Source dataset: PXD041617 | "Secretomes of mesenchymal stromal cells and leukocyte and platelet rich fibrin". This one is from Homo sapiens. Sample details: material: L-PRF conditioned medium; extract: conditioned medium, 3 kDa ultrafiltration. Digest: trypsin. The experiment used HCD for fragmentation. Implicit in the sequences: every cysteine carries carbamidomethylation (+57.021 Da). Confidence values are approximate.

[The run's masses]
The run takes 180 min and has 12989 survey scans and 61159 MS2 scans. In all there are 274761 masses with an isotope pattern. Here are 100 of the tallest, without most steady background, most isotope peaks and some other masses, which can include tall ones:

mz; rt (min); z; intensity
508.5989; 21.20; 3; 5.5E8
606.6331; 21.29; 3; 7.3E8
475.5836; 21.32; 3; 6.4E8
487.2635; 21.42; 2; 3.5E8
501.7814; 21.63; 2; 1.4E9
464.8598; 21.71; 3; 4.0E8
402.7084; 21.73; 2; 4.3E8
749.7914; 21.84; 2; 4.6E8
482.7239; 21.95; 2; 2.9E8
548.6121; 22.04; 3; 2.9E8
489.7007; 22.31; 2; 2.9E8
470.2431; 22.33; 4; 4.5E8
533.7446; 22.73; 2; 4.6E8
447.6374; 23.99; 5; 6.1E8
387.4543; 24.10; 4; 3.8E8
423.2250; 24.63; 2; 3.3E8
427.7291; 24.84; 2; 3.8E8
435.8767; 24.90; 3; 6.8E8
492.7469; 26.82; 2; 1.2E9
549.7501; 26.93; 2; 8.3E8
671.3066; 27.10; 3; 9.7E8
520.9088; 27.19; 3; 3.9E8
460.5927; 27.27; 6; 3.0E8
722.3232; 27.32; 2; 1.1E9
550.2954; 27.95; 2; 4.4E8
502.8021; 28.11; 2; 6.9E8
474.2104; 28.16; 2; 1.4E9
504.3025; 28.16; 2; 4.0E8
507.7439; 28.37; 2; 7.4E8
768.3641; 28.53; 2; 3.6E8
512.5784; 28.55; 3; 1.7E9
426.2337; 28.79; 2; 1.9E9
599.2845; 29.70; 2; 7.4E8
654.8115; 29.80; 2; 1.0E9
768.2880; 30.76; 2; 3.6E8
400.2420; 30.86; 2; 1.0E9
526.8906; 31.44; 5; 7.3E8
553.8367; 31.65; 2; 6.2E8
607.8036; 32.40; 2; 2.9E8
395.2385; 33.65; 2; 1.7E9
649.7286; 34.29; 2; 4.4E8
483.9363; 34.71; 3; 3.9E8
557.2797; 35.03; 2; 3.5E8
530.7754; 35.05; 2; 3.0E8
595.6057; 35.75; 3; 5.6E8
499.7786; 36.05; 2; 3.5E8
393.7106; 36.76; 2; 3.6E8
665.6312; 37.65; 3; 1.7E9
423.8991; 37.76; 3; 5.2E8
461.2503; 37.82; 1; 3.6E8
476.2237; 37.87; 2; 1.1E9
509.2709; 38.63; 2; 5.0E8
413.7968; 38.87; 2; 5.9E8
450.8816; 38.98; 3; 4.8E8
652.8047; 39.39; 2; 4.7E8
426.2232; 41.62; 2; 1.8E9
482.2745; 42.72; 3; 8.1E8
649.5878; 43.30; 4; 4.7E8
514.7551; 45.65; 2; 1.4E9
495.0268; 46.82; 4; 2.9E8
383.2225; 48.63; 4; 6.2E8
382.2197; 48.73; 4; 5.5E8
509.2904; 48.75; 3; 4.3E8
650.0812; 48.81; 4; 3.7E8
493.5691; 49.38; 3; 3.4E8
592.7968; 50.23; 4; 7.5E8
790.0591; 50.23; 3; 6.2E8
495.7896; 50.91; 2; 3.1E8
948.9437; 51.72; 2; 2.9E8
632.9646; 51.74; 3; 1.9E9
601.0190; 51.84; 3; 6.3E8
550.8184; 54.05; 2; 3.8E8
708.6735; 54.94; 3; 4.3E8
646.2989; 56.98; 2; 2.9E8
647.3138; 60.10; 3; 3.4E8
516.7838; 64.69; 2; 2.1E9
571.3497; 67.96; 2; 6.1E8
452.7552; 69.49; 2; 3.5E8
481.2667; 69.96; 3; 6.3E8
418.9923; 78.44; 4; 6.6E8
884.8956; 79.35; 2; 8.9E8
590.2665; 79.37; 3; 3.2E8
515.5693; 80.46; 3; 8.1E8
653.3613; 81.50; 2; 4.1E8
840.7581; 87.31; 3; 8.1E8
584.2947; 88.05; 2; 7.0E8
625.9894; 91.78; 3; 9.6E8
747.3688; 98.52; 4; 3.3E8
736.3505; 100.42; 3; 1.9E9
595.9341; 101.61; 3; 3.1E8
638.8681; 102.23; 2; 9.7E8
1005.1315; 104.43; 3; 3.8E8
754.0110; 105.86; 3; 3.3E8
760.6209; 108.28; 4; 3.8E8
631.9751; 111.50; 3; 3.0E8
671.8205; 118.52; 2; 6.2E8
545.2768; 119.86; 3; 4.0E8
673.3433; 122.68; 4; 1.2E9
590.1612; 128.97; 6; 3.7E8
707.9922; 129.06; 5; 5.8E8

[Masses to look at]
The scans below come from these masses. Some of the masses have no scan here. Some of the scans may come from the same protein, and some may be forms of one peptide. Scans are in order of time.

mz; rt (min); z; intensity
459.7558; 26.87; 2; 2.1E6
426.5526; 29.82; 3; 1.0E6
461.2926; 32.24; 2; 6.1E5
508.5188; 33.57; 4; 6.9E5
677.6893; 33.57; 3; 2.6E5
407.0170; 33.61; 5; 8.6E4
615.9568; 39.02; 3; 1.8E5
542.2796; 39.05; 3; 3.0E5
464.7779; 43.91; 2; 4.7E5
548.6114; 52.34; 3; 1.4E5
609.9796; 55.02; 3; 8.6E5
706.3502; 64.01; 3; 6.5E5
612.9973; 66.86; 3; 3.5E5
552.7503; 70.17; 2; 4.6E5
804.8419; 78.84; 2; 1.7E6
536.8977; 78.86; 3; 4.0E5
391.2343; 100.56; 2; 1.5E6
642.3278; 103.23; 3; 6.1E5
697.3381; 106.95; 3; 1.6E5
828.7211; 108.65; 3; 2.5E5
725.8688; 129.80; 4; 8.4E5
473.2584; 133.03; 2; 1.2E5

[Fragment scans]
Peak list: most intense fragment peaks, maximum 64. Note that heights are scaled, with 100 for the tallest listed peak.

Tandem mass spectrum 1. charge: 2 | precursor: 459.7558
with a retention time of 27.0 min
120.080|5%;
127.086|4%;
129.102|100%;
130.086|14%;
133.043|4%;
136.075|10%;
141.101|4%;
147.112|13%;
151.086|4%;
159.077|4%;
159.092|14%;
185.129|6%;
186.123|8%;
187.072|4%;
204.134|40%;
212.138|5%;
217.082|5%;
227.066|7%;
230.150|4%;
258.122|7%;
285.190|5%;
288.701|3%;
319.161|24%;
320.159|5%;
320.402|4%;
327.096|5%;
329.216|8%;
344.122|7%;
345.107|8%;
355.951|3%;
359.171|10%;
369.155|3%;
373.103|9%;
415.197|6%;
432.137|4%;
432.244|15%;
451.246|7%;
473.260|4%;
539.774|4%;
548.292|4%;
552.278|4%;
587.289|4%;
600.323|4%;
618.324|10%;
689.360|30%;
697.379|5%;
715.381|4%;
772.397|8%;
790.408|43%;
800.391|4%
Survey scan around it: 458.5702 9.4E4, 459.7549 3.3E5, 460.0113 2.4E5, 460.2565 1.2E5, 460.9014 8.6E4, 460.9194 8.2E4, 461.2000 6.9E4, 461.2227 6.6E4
Annotated peaks:
y1: 147.11
y2: 204.13
y3: 319.16
y4: 432.24
y5: 618.32
y6: 689.36
y7: 790.41
b2: 230.15
b6: 715.38
b7: 772.40
y1-H2O: 129.10
y1-NH3: 130.09
y2-H2O: 186.12
b2-H2O: 212.14
precursor-NH3 2+: 451.25
internal AW: 258.12
internal TAW: 359.17
internal WLD: 415.20
Imm-W: 159.09
Rank 1: KTAWLDGK
P(correct): 99%
Close rivals: none close

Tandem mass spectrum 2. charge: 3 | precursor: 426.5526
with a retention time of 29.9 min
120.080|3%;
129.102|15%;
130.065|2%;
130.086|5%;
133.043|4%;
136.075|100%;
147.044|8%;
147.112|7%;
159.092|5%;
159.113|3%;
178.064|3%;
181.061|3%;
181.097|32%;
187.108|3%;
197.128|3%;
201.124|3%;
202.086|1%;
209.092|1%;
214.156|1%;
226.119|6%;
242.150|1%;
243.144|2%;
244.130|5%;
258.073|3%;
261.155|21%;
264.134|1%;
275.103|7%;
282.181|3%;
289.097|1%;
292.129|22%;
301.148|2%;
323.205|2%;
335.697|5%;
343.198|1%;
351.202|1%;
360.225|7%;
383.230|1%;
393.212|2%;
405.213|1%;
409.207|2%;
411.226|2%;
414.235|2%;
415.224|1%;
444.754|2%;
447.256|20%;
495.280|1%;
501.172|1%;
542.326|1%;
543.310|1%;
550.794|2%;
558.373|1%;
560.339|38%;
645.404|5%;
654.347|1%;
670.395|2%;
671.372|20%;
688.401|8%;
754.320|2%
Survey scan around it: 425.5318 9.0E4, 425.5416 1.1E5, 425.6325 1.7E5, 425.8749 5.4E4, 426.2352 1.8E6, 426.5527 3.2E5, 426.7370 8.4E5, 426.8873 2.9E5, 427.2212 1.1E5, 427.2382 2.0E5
Annotated peaks:
y1: 147.11
y5: 558.37
y6: 645.40
y6 2+: 323.21
y8 2+: 444.75
y9 2+: 495.28
b2: 289.10
y1-H2O: 129.10
y1-NH3: 130.09
y2-NH3: 201.12
y10-NH3 2+: 550.79
a1: 133.04
Imm-W: 159.09
Rank 1: CQTGWSLRAAK
P(correct): 80%
Close rivals: something unlisted [20%]

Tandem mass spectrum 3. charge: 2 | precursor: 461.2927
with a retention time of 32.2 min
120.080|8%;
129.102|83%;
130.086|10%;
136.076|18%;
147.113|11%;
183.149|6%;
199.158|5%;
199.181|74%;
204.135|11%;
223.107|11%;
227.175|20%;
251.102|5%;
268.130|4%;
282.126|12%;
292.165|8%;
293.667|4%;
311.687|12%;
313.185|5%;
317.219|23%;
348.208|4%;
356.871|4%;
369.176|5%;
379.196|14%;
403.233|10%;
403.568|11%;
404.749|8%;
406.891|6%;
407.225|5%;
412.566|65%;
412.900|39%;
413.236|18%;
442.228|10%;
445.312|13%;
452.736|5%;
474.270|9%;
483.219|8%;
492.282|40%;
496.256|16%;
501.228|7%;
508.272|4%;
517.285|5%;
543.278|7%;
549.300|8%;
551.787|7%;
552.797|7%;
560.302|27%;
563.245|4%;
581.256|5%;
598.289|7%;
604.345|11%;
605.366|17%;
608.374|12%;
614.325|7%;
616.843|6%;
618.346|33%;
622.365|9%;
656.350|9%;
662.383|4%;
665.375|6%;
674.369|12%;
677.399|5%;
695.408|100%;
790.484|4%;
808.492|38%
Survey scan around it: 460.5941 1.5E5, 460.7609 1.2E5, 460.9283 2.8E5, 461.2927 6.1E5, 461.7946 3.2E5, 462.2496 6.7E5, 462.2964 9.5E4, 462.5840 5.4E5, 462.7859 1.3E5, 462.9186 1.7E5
Annotated peaks:
y1: 147.11
y2: 204.14
y3: 317.22
y4: 445.31
y5: 608.37
y6: 695.41
y6 2+: 348.21
y7: 808.49
y7 2+: 404.75
b2: 227.18
b5: 605.37
y1-H2O: 129.10
y1-NH3: 130.09
y6-H2O: 677.40
y7-H2O: 790.48
a2: 199.18
internal SYK: 379.20
internal LSYK: 492.28
Imm-Y: 136.08
Rank 1: ILSYKIGK
P(correct): 99%
Close rivals: none close

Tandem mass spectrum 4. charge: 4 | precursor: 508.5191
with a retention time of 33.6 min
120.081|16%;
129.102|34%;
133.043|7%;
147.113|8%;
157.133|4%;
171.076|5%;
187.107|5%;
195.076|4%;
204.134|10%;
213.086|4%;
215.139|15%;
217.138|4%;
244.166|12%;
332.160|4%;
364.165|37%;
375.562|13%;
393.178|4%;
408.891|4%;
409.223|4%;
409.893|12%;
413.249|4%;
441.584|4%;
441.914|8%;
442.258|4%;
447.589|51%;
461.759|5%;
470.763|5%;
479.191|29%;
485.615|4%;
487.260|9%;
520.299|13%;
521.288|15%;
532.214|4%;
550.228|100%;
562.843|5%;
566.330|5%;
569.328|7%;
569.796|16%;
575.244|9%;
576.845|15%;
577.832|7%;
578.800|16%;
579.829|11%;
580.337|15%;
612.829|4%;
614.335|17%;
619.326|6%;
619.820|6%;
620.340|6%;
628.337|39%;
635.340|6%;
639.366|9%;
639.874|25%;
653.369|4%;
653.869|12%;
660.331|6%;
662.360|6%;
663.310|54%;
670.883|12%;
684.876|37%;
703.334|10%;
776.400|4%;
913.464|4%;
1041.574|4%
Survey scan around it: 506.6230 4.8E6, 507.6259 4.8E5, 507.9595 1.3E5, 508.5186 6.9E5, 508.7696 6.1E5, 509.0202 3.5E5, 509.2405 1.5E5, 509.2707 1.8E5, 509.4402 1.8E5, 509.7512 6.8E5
Annotated peaks:
y1: 147.11
y2: 204.13
y3: 364.17
y4: 479.19
y5: 550.23
y6: 663.31
y6 2+: 332.16
y7: 776.40
b5: 575.24
b6: 703.33
b8: 913.46
b9: 1041.57
b9 2+: 521.29
b10 2+: 578.80
b11 2+: 628.34
b12 2+: 684.88
y1-H2O: 129.10
y2-NH3: 187.11
y5-H2O: 532.21
b10-H2O 2+: 569.80
b11-H2O 2+: 619.33
b11-NH3 2+: 619.82
internal SRDK: 487.26
Imm-C(cam): 133.04
Rank 1: TDSRDKPLKDVIIADCGK
P(correct): 99%
Close rivals: none close

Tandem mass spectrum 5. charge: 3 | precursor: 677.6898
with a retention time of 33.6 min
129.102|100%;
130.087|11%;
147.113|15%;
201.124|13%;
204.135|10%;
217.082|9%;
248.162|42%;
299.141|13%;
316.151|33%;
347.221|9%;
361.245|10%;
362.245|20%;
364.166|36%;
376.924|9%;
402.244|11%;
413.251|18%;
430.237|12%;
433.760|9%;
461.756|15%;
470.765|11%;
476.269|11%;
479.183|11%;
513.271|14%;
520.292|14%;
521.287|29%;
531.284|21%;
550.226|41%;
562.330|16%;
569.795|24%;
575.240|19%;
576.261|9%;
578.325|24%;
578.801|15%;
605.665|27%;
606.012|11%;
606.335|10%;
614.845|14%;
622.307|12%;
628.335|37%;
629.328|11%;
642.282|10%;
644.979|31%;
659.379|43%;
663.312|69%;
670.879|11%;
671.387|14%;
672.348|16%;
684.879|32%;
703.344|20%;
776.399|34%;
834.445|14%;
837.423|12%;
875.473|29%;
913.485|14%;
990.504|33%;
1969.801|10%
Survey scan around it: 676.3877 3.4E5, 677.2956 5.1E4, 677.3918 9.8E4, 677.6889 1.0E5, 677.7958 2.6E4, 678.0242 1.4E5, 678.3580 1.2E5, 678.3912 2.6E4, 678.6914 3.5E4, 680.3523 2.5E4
Same neutral mass as scan 4, at another charge and at about the same time. The peaks in common include scan 4's b12 2+, y1, y2, y3, y4, y5, y6 and y7.
Annotated peaks:
y1: 147.11
y2: 204.14
y3: 364.17
y4: 479.18
y5: 550.23
y6: 663.31
y7: 776.40
y8: 875.47
y9: 990.50
y16 3+: 605.67
b2: 217.08
b5: 575.24
b6: 703.34
b8: 913.49
b9 2+: 521.29
b10 2+: 578.80
b11 2+: 628.34
b12 2+: 684.88
b15 2+: 834.45
y1-H2O: 129.10
y1-NH3: 130.09
b10-H2O 2+: 569.80
Rank 1: TDSRDKPLKDVIIADCGK
P(correct): 99%
Close rivals: none close

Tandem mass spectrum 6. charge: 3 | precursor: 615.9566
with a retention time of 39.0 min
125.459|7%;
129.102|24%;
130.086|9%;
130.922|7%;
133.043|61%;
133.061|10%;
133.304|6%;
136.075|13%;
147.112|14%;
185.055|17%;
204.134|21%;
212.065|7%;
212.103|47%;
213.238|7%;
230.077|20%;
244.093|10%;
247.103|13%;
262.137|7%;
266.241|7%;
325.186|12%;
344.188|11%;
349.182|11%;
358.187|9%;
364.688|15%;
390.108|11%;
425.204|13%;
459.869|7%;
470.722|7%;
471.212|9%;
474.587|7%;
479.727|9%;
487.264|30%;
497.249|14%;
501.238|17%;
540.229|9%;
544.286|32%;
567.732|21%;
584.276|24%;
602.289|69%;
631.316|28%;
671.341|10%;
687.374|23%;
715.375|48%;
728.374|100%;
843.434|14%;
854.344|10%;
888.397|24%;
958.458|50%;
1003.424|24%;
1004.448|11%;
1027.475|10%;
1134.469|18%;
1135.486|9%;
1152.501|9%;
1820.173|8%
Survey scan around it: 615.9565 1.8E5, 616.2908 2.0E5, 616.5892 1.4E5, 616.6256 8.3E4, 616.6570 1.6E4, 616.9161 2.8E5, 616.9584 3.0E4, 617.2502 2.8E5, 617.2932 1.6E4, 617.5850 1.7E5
Annotated peaks:
y1: 147.11
y2: 204.13
y4: 487.26
y5: 544.29
y6: 631.32
y7: 728.37
y7 2+: 364.69
y8: 888.40
y9: 1003.42
b5: 501.24
b6: 602.29
b7: 715.38
b7 2+: 358.19
b8: 843.43
b9: 958.46
b9 2+: 479.73
y1-H2O: 129.10
y1-NH3: 130.09
b6-H2O: 584.28
b7-H2O 2+: 349.18
b9-H2O 2+: 470.72
b9-NH3 2+: 471.21
a7: 687.37
internal QD: 244.09
Imm-C(cam): 133.04
Rank 1: SGREATLQDCPSGPWGK
P(correct): 99%
Close rivals: none close

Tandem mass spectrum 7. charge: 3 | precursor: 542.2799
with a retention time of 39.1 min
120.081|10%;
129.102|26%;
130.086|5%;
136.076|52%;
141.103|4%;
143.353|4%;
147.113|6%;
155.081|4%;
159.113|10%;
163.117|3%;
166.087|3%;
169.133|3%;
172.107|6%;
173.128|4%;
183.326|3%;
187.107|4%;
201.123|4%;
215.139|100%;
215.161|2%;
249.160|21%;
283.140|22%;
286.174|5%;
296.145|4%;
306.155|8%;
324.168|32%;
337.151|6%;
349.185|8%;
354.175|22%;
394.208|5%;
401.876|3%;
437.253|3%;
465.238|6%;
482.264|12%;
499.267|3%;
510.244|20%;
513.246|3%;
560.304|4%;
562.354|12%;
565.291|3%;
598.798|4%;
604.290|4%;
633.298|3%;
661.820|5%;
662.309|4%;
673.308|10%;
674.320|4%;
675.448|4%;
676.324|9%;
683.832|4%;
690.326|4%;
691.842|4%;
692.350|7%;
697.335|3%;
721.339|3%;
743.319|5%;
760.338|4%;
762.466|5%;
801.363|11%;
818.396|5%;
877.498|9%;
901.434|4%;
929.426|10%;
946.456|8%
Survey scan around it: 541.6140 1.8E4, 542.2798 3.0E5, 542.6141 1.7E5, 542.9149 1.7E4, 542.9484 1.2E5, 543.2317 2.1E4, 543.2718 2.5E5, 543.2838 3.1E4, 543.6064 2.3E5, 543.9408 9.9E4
Annotated peaks:
y2: 215.14
y3: 286.17
b2: 187.11
b3: 324.17
b4: 510.24
b5: 673.31
b6: 801.36
b7: 929.43
b3-H2O: 306.16
b11-NH3 2+: 661.82
b12-NH3 2+: 697.34
a2: 159.11
a7: 901.43
internal PG: 155.08
internal PGQ: 283.14
internal PGQA: 354.18
Imm-Y: 136.08
Rank 1: SVHWYQQKPGQAPV
P(correct): 99%
Close rivals: none close

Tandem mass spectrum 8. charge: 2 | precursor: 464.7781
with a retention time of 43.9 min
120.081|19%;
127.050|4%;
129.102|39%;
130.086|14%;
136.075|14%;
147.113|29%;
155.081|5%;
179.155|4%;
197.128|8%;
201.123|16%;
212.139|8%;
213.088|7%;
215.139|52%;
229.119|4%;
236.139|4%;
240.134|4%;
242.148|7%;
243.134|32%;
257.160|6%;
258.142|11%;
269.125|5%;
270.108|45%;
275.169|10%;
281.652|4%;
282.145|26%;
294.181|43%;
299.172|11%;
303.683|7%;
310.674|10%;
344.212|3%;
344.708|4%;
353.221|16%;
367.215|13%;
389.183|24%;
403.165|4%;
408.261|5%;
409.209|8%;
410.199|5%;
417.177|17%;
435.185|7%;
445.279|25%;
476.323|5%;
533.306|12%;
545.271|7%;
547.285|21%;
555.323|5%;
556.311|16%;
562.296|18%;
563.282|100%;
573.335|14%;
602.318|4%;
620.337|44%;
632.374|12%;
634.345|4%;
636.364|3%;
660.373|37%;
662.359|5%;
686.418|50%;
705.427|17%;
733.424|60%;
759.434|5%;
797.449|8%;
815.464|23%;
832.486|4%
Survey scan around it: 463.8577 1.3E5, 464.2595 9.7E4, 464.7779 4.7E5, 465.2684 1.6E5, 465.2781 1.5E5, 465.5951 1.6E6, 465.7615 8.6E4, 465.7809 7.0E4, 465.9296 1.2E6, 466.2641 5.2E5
Annotated peaks:
y1: 147.11
y2: 275.17
y4: 445.28
y5: 573.34
y6: 686.42
y7: 815.46
b2: 243.13
y1-H2O: 129.10
y1-NH3: 130.09
y2-H2O: 257.16
y2-NH3: 258.14
y5-NH3: 556.31
y7-H2O: 797.45
b6-H2O: 636.36
a2: 215.14
internal LQG: 299.17
Rank 1: LELQGLQK
P(correct): 99%
Close rivals: none close

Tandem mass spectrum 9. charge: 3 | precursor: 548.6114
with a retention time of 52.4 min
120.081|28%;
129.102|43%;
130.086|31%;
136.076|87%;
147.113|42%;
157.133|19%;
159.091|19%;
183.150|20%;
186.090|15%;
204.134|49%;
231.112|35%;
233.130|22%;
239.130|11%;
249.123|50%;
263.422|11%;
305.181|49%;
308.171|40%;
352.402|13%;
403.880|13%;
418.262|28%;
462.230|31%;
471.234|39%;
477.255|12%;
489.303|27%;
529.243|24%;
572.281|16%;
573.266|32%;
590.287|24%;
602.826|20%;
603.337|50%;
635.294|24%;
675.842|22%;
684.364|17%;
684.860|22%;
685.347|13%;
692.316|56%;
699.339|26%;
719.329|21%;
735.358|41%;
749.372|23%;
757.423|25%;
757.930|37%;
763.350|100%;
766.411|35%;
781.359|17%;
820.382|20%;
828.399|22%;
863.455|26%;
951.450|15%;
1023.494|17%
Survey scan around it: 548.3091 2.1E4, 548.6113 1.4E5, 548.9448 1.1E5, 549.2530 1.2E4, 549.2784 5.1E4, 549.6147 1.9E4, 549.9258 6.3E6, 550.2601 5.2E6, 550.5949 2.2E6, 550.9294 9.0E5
Annotated peaks:
y1: 147.11
y2: 204.13
y3: 305.18
y4: 418.26
y5: 489.30
y6: 603.34
y7: 766.41
y8: 863.46
y12 2+: 602.83
y13 2+: 684.36
b7: 781.36
b14 2+: 749.37
y1-H2O: 129.10
y1-NH3: 130.09
y13-NH3 2+: 675.84
b5-H2O: 635.29
b6-H2O: 692.32
b7-H2O: 763.35
a2: 249.12
Imm-F: 120.08
Imm-Y: 136.08
y13 2+ M+1: 684.86
Rank 1: EFYGRGAPYNALTGK
P(correct): 99%
Close rivals: none close

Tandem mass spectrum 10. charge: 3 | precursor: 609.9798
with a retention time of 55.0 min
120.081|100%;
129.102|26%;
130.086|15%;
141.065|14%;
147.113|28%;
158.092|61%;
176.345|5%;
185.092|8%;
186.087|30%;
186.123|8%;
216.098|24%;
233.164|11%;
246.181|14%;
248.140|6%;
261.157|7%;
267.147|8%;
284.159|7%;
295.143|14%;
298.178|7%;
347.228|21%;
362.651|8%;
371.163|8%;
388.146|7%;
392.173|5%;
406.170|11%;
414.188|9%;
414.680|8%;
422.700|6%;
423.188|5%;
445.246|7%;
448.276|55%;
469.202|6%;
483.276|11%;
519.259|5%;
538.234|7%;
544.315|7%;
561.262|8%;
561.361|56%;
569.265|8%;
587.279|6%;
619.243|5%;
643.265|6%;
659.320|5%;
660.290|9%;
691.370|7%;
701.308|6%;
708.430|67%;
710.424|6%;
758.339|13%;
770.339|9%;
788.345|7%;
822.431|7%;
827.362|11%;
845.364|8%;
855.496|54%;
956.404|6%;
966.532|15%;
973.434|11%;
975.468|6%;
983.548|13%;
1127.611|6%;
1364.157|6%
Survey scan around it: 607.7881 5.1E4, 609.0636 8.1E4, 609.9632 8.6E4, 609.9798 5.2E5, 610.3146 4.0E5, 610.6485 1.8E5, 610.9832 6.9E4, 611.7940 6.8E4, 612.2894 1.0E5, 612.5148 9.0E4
Annotated peaks:
y1: 147.11
y2: 246.18
y3: 347.23
y4: 448.28
y5: 561.36
y6: 708.43
y7: 855.50
y8: 983.55
y10: 1127.61
b2: 186.09
b6: 587.28
b8: 758.34
b9: 845.36
b9 2+: 423.19
b10: 973.43
y1-H2O: 129.10
y1-NH3: 130.09
y8-NH3: 966.53
y8-H2O 2+: 483.28
b5-NH3: 469.20
b6-H2O: 569.27
b8-NH3 2+: 371.16
b9-H2O: 827.36
b9-H2O 2+: 414.19
b9-NH3 2+: 414.68
b10-NH3: 956.40
a2: 158.09
internal GK: 186.12
internal TN: 216.10
internal FI-CO: 233.16
internal FI: 261.16
internal FF-CO: 267.15
internal FF: 295.14
internal DTNG: 388.15
Imm-F: 120.08
Rank 1: NAGKDTNGSQFFITTVK
P(correct): 99%
Close rivals: none close

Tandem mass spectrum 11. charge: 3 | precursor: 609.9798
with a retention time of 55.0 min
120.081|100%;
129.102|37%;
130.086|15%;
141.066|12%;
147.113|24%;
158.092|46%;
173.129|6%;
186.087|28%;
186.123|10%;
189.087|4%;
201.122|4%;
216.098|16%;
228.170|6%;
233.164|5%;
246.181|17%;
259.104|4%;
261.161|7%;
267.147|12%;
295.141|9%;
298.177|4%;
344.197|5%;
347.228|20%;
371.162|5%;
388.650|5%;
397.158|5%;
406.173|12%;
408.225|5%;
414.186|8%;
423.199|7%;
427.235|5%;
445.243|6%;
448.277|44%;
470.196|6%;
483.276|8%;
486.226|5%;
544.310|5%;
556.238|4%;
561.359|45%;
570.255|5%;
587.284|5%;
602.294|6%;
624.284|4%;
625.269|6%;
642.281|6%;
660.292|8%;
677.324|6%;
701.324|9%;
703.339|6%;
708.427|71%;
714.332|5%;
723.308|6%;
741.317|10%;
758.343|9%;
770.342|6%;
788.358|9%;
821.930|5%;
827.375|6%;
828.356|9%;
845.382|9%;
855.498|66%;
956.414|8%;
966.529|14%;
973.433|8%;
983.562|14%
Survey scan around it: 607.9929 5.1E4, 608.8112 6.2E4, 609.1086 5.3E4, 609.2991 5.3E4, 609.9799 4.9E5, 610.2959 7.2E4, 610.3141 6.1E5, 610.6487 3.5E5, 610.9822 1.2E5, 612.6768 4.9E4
Same precursor as scan 10 and at about the same time. Shared peaks include that scan's y1, y2, y3, y4, y5, y6, y7 and y8.
Annotated peaks:
y1: 147.11
y2: 246.18
y3: 347.23
y4: 448.28
y5: 561.36
y6: 708.43
y7: 855.50
y8: 983.56
y15 2+: 821.93
b2: 186.09
b5: 486.23
b6: 587.28
b7: 701.32
b8: 758.34
b9: 845.38
b10: 973.43
y1-H2O: 129.10
y1-NH3: 130.09
y2-H2O: 228.17
y8-NH3: 966.53
y8-H2O 2+: 483.28
b6-NH3: 570.26
b8-NH3: 741.32
b8-NH3 2+: 371.16
b9-H2O: 827.38
b9-NH3: 828.36
b9-H2O 2+: 414.19
b10-NH3: 956.41
a2: 158.09
internal TV-CO: 173.13
internal GK: 186.12
internal TV: 201.12
internal TN: 216.10
internal FI-CO: 233.16
internal NGS: 259.10
internal FI: 261.16
Imm-F: 120.08
Rank 1: NAGKDTNGSQFFITTVK
P(correct): 99%
Close rivals: none close

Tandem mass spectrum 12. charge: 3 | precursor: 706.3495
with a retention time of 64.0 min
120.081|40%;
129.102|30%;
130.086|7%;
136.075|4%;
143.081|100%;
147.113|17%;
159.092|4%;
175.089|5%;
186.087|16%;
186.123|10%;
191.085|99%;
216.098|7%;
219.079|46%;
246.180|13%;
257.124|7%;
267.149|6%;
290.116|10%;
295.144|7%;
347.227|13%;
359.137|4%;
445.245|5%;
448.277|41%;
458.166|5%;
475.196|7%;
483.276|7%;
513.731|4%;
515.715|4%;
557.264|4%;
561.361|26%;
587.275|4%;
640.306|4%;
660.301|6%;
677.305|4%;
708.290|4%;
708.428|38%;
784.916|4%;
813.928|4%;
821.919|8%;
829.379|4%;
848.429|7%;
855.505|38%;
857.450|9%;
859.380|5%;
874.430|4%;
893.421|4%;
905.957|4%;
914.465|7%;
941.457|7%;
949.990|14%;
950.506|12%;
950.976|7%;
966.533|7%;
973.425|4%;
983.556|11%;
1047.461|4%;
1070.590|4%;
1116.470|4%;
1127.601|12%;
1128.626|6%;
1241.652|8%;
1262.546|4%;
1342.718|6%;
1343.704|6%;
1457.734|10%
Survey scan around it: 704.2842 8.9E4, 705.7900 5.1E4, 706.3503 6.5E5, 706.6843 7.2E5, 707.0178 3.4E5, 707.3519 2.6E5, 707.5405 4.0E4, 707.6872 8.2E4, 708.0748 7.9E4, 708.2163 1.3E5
Compared with scan 10, this peptide measures about 289.11 Da heavier. The peaks in common include that scan's y2, y3, y4, y5, y6, y7, y8 and y10. Shifted by that mass: scan 10's b2 to 475.20 (b5 here), b8 to 1047.46 (b11 here), b10 to 1262.55 (b13 here).
Annotated peaks:
y1: 147.11
y2: 246.18
y3: 347.23
y4: 448.28
y5: 561.36
y6: 708.43
y7: 855.51
y8: 983.56
y9: 1070.59
y10: 1127.60
y11: 1241.65
y12: 1342.72
y13: 1457.73
y15 2+: 821.92
y16 2+: 857.45
y17 2+: 914.47
y18 2+: 949.99
b2: 219.08
b3: 290.12
b5: 475.20
b7: 660.30
b11: 1047.46
b13: 1262.55
y1-H2O: 129.10
y1-NH3: 130.09
y8-NH3: 966.53
y8-H2O 2+: 483.28
y14-NH3 2+: 784.92
y16-H2O 2+: 848.43
y17-NH3 2+: 905.96
y18-NH3 2+: 941.46
b5-NH3: 458.17
b11-NH3 2+: 515.72
b12-H2O: 1116.47
a2: 191.09
internal AN: 186.09
internal GK: 186.12
internal TN: 216.10
internal ANA: 257.12
internal FF-CO: 267.15
internal FF: 295.14
Imm-F: 120.08
Rank 1: SMANAGKDTNGSQFFITTVK
P(correct): 99%
Close rivals: none close

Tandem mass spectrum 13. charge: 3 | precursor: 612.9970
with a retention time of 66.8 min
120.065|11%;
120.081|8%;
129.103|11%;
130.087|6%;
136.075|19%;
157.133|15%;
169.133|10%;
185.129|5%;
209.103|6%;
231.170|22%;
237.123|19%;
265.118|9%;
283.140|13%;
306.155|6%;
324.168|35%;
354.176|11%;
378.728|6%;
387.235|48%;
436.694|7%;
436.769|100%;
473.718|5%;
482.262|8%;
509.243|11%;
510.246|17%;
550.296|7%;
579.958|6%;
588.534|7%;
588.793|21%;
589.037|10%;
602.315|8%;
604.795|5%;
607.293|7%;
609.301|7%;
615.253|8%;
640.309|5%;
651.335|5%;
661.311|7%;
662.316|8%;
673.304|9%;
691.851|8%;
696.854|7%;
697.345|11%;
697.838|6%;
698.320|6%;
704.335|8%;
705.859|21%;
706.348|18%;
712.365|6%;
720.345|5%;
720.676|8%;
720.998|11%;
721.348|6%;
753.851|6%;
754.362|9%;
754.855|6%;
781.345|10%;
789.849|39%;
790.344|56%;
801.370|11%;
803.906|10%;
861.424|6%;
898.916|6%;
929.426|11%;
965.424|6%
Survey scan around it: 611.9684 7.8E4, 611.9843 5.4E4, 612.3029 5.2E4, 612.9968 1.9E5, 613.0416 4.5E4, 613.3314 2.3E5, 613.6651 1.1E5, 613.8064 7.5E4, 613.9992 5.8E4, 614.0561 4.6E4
Compared with scan 7, the neutral mass is about 212.15 Da heavier. The peaks in common include scan 7's b3, b4, b5, b6 and b7.
Annotated peaks:
y2: 231.17
b3: 324.17
b4: 510.25
b5: 673.30
b6: 801.37
b7: 929.43
b12 2+: 705.86
b13 2+: 754.36
b14 2+: 803.91
b3-H2O: 306.16
b12-H2O 2+: 696.85
b12-NH3 2+: 697.35
internal PGQ: 283.14
internal PGQA: 354.18
internal PGQAPV: 550.30
Imm-Y: 136.08
Rank 1: SVHWYQQKPGQAPVLV
P(correct): 99%
Close rivals: none close

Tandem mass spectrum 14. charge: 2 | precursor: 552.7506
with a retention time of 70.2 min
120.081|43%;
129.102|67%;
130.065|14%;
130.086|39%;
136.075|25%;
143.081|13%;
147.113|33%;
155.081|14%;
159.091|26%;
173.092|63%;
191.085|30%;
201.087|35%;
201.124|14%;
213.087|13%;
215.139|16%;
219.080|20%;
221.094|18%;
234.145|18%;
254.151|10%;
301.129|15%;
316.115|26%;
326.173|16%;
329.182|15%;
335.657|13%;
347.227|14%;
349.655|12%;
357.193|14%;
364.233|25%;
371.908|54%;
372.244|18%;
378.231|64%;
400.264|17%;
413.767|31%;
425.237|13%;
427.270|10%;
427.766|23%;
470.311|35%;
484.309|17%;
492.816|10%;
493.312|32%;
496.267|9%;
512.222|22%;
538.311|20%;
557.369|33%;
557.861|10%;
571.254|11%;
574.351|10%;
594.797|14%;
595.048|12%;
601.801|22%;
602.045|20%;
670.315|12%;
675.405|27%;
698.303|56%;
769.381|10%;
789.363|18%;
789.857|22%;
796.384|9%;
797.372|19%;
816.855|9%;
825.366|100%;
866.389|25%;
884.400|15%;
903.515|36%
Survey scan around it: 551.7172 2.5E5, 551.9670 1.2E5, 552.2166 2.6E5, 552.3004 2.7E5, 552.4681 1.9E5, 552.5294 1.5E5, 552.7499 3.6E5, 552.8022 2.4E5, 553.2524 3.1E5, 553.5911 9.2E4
Annotated peaks:
y2: 221.09
b2: 301.13
b5: 512.22
b6: 698.30
b6 2+: 349.66
b7: 797.37
b8: 884.40
b8-H2O: 866.39
a7: 769.38
Imm-Y: 136.08
Imm-W: 159.09
Rank 1: HYGPGWVSMA
P(correct): 70%
Close rivals: something unlisted [30%]

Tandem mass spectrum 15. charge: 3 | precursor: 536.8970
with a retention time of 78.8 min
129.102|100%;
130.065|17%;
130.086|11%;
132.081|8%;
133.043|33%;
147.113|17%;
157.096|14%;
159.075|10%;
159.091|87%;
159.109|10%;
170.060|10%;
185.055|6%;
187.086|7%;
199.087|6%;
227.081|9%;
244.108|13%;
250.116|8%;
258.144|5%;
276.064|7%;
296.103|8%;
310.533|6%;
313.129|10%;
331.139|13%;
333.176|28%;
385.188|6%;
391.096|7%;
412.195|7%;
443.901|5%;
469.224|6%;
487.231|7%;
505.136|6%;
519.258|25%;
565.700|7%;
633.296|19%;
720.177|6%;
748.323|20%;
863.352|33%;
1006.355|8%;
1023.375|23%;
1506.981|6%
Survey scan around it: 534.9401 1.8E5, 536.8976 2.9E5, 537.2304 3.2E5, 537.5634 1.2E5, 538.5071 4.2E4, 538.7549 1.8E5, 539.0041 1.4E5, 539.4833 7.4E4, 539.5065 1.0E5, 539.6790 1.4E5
Annotated peaks:
y1: 147.11
y3: 333.18
y4: 519.26
y5: 633.30
y6: 748.32
y7: 863.35
y8: 1023.38
b2: 157.10
b5: 487.23
y1-NH3: 130.09
y2-H2O: 258.14
y8-NH3: 1006.36
b5-H2O: 469.22
a2: 129.10
internal WG: 244.11
internal CD: 276.06
internal WGS-H2O: 313.13
internal WGS: 331.14
internal CDDN: 505.14
Imm-C(cam): 133.04
Imm-W: 159.09
Rank 1: GVWGSVCDDNWGEK
P(correct): 99%
Close rivals: none close

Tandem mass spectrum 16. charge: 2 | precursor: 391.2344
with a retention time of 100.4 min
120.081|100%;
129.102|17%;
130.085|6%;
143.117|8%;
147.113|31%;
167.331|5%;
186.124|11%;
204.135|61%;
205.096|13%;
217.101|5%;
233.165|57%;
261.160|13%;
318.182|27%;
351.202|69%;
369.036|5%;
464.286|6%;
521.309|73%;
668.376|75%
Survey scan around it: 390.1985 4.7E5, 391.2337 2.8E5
Annotated peaks:
y1: 147.11
y2: 204.14
y3: 351.20
y4: 464.29
y5: 521.31
y6: 668.38
b2: 261.16
b3: 318.18
y1-H2O: 129.10
y1-NH3: 130.09
y2-H2O: 186.12
a2: 233.17
internal FG: 205.10
Imm-F: 120.08
Rank 1: IFGLFGK
P(correct): 99%
Close rivals: none close

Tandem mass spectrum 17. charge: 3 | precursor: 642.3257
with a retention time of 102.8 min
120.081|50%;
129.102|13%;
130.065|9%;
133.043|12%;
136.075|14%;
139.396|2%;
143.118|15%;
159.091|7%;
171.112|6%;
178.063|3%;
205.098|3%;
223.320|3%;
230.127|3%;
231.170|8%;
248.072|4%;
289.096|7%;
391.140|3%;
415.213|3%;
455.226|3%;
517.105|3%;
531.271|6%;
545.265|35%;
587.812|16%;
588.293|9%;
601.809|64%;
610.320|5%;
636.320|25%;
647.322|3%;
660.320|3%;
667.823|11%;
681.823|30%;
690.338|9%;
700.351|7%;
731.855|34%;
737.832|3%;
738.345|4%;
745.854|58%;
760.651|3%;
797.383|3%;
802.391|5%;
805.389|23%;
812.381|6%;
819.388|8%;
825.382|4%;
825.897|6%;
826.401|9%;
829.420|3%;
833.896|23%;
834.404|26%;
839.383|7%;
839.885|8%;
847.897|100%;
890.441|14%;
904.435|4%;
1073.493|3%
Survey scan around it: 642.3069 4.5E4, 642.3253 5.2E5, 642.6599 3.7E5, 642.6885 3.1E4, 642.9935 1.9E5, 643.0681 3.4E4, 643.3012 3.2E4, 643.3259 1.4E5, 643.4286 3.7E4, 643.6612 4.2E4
Annotated peaks:
y2: 231.17
b6 2+: 415.21
b8 2+: 545.27
b9 2+: 601.81
b10 2+: 681.82
b11 2+: 745.85
b12 2+: 819.39
b13 2+: 847.90
b14 2+: 904.44
b3-H2O: 455.23
b6-NH3: 812.38
b13-NH3 2+: 839.38
precursor-H2O 3+: 636.32
internal GI-CO: 143.12
internal GI: 171.11
internal FG: 205.10
internal CQ: 289.10
Imm-F: 120.08
Imm-C(cam): 133.04
Imm-Y: 136.08
b13-NH3 2+ M+1: 839.89
Rank 1: RCRDQLPYICQFGIV
P(correct): 99%
Close rivals: none close

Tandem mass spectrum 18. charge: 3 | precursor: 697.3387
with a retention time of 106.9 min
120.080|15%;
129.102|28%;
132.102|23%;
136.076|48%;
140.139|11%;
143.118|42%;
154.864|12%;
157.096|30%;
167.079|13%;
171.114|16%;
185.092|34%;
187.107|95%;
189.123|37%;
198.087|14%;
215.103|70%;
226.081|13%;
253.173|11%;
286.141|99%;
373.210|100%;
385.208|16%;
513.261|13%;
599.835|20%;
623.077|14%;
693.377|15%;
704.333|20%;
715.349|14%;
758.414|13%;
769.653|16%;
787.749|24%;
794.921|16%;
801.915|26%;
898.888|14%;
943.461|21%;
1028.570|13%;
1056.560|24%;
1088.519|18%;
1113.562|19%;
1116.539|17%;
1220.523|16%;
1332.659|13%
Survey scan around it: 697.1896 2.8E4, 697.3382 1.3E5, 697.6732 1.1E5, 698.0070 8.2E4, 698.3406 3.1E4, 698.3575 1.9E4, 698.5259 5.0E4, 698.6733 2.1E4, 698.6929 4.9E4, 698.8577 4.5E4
Annotated peaks:
y1: 132.10
y2: 189.12
y4: 373.21
b2: 215.10
b3: 286.14
b4: 385.21
b8: 943.46
b9: 1056.56
b10: 1113.56
y2-H2O: 171.11
y6-H2O: 513.26
a2: 187.11
internal PS-CO: 157.10
internal PS: 185.09
Rank 1: DVAVLCRELGCGAASGTPSGI
P(correct): 90%
Close rivals: none close

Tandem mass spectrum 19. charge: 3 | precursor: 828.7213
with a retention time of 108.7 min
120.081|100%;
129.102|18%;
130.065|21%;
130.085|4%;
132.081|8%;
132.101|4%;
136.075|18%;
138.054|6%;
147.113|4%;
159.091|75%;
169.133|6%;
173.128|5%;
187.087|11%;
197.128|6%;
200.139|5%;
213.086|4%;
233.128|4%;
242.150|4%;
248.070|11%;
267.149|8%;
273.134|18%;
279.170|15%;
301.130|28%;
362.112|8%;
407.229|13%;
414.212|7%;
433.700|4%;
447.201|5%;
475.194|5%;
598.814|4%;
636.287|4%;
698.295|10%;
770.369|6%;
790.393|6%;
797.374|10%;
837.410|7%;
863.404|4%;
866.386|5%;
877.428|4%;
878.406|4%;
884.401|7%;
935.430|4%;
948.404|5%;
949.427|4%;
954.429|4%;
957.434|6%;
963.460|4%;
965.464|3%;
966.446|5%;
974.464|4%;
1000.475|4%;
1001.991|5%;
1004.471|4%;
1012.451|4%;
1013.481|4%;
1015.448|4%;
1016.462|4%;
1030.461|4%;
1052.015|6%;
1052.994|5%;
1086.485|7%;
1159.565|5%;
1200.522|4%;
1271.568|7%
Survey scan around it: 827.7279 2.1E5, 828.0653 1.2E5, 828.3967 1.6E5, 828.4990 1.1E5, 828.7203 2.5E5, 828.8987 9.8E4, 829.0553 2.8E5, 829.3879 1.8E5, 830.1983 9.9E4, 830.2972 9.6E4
Annotated peaks:
y1: 132.10
y2: 279.17
b2: 301.13
b6: 698.30
b7: 797.37
b8: 884.40
b9: 1015.45
b10: 1086.49
b11: 1200.52
b12: 1271.57
b12 2+: 636.29
b8-H2O: 866.39
b8-H2O 2+: 433.70
a2: 273.13
Imm-F: 120.08
Imm-Y: 136.08
Imm-W: 159.09
Rank 1: HYGPGWVSMANAGKDTNGSQFFI
P(correct): 90%
Close rivals: none close

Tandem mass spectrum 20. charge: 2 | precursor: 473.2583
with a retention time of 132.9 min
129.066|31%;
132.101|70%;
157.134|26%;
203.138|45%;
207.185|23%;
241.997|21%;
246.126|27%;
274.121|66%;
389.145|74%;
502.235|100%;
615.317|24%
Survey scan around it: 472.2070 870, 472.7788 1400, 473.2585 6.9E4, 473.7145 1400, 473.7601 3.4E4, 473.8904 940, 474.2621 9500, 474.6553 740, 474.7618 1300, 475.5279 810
Annotated peaks:
y1: 132.10
y2: 203.14
b2: 274.12
b4: 502.24
b5: 615.32
a2: 246.13
internal CLD: 389.15
Rank 1: ICLDLQAL
P(correct): 99%
Close rivals: none close

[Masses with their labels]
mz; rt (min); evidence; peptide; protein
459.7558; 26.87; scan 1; KTAWLDGK; PPIB
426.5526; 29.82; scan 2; CQTGWSLRAAK (uncertain); CD5L, if the peptide is right
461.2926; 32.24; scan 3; ILSYKIGK; CAPZA1 (or a close relative)
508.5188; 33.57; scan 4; TDSRDKPLKDVIIADCGK; PPIB
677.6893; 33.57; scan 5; TDSRDKPLKDVIIADCGK; PPIB
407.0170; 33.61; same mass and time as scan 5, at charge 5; TDSRDKPLKDVIIADCGK; PPIB
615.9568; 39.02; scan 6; SGREATLQDCPSGPWGK; CD5L
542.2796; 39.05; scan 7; SVHWYQQKPGQAPV; IGLV3-21
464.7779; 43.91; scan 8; LELQGLQK; GANAB
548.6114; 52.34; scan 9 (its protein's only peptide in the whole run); EFYGRGAPYNALTGK; NENF (rests on one peptide)
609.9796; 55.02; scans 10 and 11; NAGKDTNGSQFFITTVK; PPIB
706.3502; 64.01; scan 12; SMANAGKDTNGSQFFITTVK; PPIB
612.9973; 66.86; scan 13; SVHWYQQKPGQAPVLV; IGLV3-21
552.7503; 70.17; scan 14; HYGPGWVSMA (uncertain); PPIB, if the peptide is right
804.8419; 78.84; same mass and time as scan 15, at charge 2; GVWGSVCDDNWGEK; CD5L
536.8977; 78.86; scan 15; GVWGSVCDDNWGEK; CD5L
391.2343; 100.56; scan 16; IFGLFGK; PPIB
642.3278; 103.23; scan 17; RCRDQLPYICQFGIV; CLEC3B
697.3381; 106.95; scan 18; DVAVLCRELGCGAASGTPSGI; CD5L
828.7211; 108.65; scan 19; HYGPGWVSMANAGKDTNGSQFFI; PPIB
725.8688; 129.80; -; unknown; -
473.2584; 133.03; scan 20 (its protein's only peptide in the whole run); ICLDLQAL; PF4V1 (rests on one peptide)

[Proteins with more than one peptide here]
- Scans 1, 4, 5, 10, 11, 12, 16 and 19: 6 peptides of Peptidyl-prolyl cis-trans isomerase B (PPIB, P23284). These scans cover residues 61-67, 132-165 and 187-204 of its 216 residues. Scan 14 may belong here too.
- Scans 6, 15 and 18: 3 peptides of CD5 antigen-like (CD5L, O43866). These scans cover residues 57-77, 209-225 and 263-276 of its 347 residues. Scan 2 may belong here too.
- Scans 7 and 13: 2 peptides of Immunoglobulin lambda variable 3-21 (IGLV3-21, P80748). These scans cover residues 50-65 of its 117 residues.